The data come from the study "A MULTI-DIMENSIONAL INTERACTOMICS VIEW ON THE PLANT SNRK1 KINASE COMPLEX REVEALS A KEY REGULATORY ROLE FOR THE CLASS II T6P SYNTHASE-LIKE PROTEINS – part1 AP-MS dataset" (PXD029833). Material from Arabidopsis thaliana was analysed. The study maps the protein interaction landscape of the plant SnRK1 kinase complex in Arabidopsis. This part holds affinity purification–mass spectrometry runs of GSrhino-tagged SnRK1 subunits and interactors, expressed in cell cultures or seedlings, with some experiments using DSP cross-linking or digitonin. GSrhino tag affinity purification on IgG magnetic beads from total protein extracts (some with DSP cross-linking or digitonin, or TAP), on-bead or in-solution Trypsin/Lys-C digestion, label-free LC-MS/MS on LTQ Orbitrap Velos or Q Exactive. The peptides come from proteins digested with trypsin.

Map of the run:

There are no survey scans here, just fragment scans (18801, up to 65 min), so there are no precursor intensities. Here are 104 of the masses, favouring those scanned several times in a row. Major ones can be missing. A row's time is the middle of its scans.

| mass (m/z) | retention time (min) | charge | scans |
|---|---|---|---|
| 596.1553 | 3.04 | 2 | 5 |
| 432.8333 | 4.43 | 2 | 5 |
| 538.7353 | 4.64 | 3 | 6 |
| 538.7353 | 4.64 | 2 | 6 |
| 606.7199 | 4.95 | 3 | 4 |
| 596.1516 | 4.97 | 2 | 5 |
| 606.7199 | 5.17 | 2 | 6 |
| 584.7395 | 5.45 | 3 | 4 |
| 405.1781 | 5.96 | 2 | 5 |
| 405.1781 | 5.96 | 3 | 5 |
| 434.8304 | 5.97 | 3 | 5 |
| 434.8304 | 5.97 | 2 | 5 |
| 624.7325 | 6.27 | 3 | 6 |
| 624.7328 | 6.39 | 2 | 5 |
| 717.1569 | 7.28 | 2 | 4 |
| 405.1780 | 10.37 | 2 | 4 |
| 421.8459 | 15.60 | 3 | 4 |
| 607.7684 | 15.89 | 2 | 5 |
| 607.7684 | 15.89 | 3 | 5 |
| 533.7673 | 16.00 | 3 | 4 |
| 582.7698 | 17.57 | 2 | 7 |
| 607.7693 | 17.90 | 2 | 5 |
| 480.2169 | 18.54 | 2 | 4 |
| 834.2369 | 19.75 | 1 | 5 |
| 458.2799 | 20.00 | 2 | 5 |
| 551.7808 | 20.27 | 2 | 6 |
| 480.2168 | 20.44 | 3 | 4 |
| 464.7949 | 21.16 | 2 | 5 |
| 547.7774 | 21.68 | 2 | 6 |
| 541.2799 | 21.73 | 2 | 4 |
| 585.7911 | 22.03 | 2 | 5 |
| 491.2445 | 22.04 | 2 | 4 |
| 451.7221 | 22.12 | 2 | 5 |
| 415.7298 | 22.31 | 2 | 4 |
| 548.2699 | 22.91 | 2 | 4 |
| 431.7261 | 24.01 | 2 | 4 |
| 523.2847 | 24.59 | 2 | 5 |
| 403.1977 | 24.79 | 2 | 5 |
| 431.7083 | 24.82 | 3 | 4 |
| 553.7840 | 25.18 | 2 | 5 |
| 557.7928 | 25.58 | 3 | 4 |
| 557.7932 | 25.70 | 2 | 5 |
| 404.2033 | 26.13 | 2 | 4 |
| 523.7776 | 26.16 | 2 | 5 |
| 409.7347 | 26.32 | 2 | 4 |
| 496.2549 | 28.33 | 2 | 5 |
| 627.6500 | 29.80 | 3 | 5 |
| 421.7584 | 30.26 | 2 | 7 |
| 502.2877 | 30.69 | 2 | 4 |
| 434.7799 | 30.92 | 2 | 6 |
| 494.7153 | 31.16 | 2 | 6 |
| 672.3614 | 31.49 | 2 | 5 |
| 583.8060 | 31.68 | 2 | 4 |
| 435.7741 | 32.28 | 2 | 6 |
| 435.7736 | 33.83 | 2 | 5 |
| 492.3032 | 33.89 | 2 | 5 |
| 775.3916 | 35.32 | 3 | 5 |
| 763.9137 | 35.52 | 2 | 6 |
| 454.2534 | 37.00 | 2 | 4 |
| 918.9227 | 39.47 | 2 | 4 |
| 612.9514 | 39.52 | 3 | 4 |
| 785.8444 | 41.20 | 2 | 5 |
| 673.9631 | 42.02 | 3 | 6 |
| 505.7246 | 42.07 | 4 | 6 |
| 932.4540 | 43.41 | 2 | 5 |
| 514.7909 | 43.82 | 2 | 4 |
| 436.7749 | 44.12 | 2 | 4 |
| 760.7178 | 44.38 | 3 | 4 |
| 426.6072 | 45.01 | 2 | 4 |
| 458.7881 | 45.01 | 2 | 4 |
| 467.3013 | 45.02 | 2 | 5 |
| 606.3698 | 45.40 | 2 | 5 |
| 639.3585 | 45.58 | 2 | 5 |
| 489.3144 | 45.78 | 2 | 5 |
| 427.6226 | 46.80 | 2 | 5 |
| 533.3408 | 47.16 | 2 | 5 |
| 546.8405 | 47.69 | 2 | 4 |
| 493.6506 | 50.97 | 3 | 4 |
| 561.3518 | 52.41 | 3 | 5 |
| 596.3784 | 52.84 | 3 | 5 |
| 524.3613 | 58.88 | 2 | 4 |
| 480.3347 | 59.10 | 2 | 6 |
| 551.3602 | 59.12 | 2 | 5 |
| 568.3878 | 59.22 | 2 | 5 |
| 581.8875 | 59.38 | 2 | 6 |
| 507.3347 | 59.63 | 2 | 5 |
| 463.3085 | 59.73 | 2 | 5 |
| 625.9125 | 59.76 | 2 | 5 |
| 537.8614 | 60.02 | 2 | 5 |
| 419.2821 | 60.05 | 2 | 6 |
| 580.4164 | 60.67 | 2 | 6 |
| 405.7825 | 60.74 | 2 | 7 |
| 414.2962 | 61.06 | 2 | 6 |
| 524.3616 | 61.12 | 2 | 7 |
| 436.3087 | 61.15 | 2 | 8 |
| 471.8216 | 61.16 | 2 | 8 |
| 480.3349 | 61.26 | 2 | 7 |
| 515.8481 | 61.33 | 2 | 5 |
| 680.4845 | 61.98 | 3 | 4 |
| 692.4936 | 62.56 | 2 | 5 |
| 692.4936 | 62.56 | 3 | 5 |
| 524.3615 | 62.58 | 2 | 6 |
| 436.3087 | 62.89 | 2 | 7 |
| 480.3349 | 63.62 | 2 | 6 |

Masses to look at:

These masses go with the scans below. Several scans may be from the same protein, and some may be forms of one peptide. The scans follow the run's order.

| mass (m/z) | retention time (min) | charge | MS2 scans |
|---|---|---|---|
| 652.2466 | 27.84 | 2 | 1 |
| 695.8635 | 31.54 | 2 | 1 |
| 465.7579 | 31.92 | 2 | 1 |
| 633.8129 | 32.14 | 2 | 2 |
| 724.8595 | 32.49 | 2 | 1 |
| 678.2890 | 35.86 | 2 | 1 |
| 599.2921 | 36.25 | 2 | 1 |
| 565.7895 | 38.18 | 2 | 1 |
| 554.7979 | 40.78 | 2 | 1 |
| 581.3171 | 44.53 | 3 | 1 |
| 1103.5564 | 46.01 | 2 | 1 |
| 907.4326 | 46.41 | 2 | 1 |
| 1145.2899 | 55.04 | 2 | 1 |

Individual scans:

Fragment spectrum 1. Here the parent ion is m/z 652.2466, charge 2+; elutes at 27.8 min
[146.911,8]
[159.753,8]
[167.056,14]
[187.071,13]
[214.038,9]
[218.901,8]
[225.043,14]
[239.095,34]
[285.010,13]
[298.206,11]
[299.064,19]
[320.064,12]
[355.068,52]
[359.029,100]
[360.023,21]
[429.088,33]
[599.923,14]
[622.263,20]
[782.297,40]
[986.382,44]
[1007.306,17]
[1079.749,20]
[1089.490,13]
Assignment: GEMGFC(cam)SAEC(cam)R, probability 90%
Fragment matches: {"187.071": "b2", "622.263": "y5", "782.297": "y6", "986.382": "y8"}

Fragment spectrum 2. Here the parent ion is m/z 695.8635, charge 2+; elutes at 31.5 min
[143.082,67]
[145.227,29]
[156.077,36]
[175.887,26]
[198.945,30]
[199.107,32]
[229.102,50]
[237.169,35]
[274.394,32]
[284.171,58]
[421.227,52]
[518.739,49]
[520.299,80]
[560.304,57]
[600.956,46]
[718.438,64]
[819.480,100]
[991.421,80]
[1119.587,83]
Assignment: AAEGGWTVVVHHK, probability 99%
Fragment matches: {"143.082": "b2", "284.171": "y2", "421.227": "y3", "520.299": "y4", "560.304": "y10²⁺", "718.438": "y6", "819.480": "y7", "1119.587": "y10"}

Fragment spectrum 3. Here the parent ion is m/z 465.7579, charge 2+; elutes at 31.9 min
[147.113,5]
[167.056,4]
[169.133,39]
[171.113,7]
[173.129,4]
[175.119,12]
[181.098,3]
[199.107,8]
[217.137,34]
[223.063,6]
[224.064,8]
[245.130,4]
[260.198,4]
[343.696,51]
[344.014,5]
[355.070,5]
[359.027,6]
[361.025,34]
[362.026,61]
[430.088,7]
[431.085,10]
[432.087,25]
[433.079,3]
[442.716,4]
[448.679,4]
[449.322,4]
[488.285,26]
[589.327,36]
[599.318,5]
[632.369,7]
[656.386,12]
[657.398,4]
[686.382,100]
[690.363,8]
Assignment: LMPTALER, probability 90%
Fragment matches: {"171.113": "internal PT-CO", "175.119": "y1", "181.098": "internal PT-H2O", "199.107": "internal PT", "217.137": "a2", "245.130": "b2", "343.696": "y6²⁺", "488.285": "y4", "589.327": "y5", "686.382": "y6"}

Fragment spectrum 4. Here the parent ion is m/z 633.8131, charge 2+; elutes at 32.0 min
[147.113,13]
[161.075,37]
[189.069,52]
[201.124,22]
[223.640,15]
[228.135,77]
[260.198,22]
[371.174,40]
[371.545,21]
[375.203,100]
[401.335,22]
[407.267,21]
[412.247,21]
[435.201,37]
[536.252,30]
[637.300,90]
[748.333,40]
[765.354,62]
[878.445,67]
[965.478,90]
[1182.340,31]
Assignment: GMLSIQTTC(cam)QK, probability 99%
Fragment matches: {"147.113": "y1", "161.075": "a2", "189.069": "b2", "201.124": "internal LS", "371.174": "b4-H2O", "435.201": "y3", "536.252": "y4", "637.300": "y5", "748.333": "y6-NH3", "765.354": "y6", "878.445": "y7", "965.478": "y8"}

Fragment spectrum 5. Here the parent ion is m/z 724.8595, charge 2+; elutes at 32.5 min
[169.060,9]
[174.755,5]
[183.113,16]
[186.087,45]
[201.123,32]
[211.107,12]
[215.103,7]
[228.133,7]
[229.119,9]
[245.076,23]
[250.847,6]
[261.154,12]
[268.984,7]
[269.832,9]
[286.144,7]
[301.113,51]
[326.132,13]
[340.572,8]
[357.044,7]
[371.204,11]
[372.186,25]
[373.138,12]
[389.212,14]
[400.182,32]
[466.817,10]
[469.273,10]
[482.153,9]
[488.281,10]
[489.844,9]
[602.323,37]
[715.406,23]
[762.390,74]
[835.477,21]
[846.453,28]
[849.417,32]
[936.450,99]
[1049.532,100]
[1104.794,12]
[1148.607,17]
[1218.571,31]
Assignment: NADVLSSPYAAGQR, probability 90%
Fragment matches: {"169.060": "b2-NH3", "183.113": "internal LS-H2O", "186.087": "b2", "201.123": "internal LS", "215.103": "internal DV", "301.113": "b3", "372.186": "a4", "400.182": "b4", "762.390": "y7", "849.417": "y8", "936.450": "y9", "1049.532": "y10", "1148.607": "y11"}

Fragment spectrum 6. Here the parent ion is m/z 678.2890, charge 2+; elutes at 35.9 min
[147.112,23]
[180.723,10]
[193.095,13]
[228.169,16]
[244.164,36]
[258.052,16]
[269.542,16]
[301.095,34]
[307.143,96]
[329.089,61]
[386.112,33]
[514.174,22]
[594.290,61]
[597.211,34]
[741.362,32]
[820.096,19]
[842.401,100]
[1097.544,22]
Assignment: C(pyrocam)GGAGQTFSSIC(cam)K, probability 70% or another sequence or form, probability 30%
Fragment matches: {"147.112": "y1", "258.052": "b3", "301.095": "a4", "307.143": "y2", "329.089": "b4", "386.112": "b5", "514.174": "b6", "594.290": "y5", "597.211": "b7-H2O", "741.362": "y6", "842.401": "y7"}

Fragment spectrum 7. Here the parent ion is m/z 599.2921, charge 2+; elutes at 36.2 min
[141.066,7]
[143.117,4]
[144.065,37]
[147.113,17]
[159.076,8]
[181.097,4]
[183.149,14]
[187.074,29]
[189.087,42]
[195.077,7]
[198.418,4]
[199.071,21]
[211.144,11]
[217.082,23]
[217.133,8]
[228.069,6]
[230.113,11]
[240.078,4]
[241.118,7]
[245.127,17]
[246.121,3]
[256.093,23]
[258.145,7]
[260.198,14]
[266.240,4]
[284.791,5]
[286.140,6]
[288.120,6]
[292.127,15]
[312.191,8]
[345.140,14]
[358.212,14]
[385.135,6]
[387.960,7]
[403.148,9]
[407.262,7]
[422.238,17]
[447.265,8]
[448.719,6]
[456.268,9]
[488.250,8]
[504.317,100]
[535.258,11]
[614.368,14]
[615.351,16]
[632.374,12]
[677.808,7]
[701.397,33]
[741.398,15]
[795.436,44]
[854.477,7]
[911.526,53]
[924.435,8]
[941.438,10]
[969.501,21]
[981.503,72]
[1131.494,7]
Assignment: DTGEYQPFLK, probability 99%
Fragment matches: {"141.066": "internal TG-H2O", "147.113": "y1", "159.076": "internal TG", "189.087": "a2", "199.071": "b2-H2O", "217.082": "b2", "217.133": "internal PF-CO", "245.127": "internal PF", "256.093": "b3-H2O", "260.198": "y2", "288.120": "internal TGE", "292.127": "internal YQ", "358.212": "internal PFL", "385.135": "b4-H2O", "403.148": "b4", "407.262": "y3", "504.317": "y4", "615.351": "y5-NH3", "632.374": "y5", "795.436": "y6", "981.503": "y8"}

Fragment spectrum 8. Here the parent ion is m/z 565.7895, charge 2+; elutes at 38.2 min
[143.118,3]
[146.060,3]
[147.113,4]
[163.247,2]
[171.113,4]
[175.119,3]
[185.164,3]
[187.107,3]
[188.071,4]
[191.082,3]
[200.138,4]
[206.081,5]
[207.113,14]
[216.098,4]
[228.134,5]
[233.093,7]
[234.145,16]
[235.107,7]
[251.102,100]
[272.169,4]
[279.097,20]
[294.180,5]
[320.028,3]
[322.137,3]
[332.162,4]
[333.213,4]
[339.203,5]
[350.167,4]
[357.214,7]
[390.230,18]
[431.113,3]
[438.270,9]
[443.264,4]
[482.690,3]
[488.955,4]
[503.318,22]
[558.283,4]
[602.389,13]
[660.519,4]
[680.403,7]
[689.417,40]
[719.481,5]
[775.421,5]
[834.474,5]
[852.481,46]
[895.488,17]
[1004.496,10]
Assignment: DYYSVLGVSK, probability 99%
Fragment matches: {"143.118": "internal LG-CO", "147.113": "y1", "171.113": "internal LG", "187.107": "internal SV", "234.145": "y2", "251.102": "a2", "279.097": "b2", "333.213": "y3", "357.214": "internal SVLG", "390.230": "y4", "503.318": "y5", "602.389": "y6", "689.417": "y7", "834.474": "y8-H2O", "852.481": "y8"}

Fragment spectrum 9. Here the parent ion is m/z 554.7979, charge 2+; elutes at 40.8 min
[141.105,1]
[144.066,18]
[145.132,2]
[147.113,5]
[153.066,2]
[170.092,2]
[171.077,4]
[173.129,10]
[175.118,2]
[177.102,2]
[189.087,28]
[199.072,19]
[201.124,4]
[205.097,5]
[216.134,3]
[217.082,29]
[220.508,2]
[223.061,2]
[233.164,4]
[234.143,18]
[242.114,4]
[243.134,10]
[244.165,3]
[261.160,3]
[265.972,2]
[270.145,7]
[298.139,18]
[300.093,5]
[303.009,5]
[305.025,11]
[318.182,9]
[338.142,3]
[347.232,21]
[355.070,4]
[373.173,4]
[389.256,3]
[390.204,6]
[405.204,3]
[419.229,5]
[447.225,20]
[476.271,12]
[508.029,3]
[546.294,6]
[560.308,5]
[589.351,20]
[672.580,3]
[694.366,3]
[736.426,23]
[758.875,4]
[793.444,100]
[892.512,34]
Assignment: DTVGFLEISK, probability 99%
Fragment matches: {"147.113": "y1", "173.129": "internal TV-CO", "177.102": "internal GF-CO", "189.087": "a2", "199.072": "b2-H2O", "201.124": "internal TV", "205.097": "internal GF", "216.134": "y2-H2O", "217.082": "b2", "233.164": "internal FL-CO", "234.143": "y2", "243.134": "internal LE", "261.160": "internal FL", "298.139": "b3-H2O", "318.182": "internal GFL", "347.232": "y3", "373.173": "b4", "390.204": "internal FLE", "447.225": "internal GFLE", "476.271": "y4", "546.294": "parent-NH3²⁺", "589.351": "y5", "736.426": "y6", "793.444": "y7", "892.512": "y8"}

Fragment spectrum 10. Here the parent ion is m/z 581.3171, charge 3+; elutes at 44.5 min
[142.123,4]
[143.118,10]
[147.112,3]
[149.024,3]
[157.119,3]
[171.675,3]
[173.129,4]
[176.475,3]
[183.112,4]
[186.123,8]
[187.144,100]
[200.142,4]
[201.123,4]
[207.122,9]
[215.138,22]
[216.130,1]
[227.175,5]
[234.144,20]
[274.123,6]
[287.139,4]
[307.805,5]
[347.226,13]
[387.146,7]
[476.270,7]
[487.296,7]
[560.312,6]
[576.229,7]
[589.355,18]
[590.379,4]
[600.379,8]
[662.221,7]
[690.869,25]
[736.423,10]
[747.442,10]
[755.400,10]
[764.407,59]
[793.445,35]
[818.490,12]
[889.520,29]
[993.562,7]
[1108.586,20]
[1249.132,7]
Relative to scan 9, the neutral mass is about 633.35 Da heavier. Recurring here: scan 9's y1, y2, y3, y4, y5, y6 and y7.
Assignment: TIFSGKDTVGFLEISK, probability 99%
Fragment matches: {"147.112": "y1", "173.129": "internal TV-CO", "183.112": "internal TV-H2O", "186.123": "internal GK", "187.144": "a2", "201.123": "internal TV", "215.138": "b2", "216.130": "y2-H2O", "234.144": "y2", "347.226": "y3", "476.270": "y4", "589.355": "y5", "690.869": "y13²⁺", "736.423": "y6", "755.400": "y14-H2O²⁺", "764.407": "y14²⁺", "793.445": "y7", "993.562": "y9", "1108.586": "y10"}

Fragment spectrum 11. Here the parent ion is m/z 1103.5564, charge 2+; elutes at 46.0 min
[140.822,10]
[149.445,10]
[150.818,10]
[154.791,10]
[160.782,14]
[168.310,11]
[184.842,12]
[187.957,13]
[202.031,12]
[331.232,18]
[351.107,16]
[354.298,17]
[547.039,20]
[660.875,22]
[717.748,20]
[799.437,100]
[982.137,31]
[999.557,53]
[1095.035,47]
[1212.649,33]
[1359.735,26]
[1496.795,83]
Assignment: FGDQYVHFNVSIPANITQR, probability 90%
Fragment matches: {"799.437": "y7", "999.557": "y9", "1095.035": "parent-NH3²⁺", "1359.735": "y12", "1496.795": "y13"}

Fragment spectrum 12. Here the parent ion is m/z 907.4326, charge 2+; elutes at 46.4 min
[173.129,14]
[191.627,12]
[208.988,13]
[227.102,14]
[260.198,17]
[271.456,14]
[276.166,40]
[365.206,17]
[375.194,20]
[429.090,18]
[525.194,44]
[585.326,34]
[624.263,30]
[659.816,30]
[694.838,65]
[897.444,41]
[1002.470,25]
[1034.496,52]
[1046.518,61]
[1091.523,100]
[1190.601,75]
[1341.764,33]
Assignment: FDFDVVGHYSRPEVF, probability 90%
Fragment matches: {"227.102": "internal PE", "525.194": "b4", "624.263": "b5", "897.444": "y7", "1034.496": "y8", "1091.523": "y9", "1190.601": "y10"}

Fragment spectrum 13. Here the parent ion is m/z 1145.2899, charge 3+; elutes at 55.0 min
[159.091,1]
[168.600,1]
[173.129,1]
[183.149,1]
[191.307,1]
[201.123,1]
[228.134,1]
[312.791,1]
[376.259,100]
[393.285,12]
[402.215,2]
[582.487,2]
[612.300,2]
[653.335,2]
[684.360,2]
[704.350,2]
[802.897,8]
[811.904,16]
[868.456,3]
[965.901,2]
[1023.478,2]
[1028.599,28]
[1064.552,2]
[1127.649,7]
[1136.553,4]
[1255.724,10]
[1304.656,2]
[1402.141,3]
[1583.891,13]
Assignment: EGSDIHVDAVLSVTQAILGGTIQVPTLTGDVVVK via the M+2 peak, probability 90%
Fragment matches: {"173.129": "y3²⁺", "201.123": "internal LS", "228.134": "internal QV", "612.300": "b12²⁺", "802.897": "b16-H2O²⁺", "811.904": "b16²⁺", "868.456": "b17²⁺", "1023.478": "b10", "1028.599": "y10", "1127.649": "y11", "1136.553": "b11", "1255.724": "y12", "1304.656": "b13-H2O", "1583.891": "y16"}

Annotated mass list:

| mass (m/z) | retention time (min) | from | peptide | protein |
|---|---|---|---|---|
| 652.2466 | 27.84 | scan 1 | GEMGFC(cam)SAEC(cam)R | FLZ13 |
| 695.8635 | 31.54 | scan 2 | AAEGGWTVVVHHK | RRP7 |
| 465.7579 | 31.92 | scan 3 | LMPTALER | NIT4 |
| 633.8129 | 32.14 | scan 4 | GMLSIQTTC(cam)QK | GFA2 |
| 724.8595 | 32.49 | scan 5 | NADVLSSPYAAGQR | FLZ13 |
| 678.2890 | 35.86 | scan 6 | C(pyrocam)GGAGQTFSSIC(cam)K (uncertain) | GFA2, if the peptide is right |
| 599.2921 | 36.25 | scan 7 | DTGEYQPFLK | RNA exonuclease 4 (Q8LAA0) |
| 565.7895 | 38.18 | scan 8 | DYYSVLGVSK | GFA2 (or a close relative) |
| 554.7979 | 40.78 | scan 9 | DTVGFLEISK | hypothetical protein (A0A178VYP2) |
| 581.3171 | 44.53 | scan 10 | TIFSGKDTVGFLEISK | hypothetical protein (A0A178VYP2) |
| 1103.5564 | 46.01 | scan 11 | FGDQYVHFNVSIPANITQR | GFA2 |
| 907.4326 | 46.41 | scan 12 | FDFDVVGHYSRPEVF | NIT4 |
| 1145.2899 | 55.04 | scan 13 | EGSDIHVDAVLSVTQAILGGTIQVPTLTGDVVVK via the M+2 peak | GFA2 |

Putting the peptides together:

- Scans 1 and 5: 2 peptides of FCS-Like Zinc finger 13 (FLZ13, Q8GRN0). These scans cover residues 171-181 and 201-214 of its 222 residues.
- Scans 3 and 12: 2 peptides of Bifunctional nitrilase/nitrile hydratase NIT4 (NIT4, P46011). These scans cover residues 164-171 and 316-330 of its 355 residues.
- Scans 4, 8, 11 and 13: 4 peptides of Chaperone protein dnaJ GFA2, mitochondrial (GFA2, Q8GWW8). These scans cover residues 94-103, 269-279, 353-386 and 412-430 of its 456 residues. 1 of the peptides could also come from a close relative. Scan 6 may belong here too.
- Scans 9 and 10: 2 peptides of hypothetical protein (At2g35605, A0A178VYP2). These scans cover residues 84-99 of its 109 residues.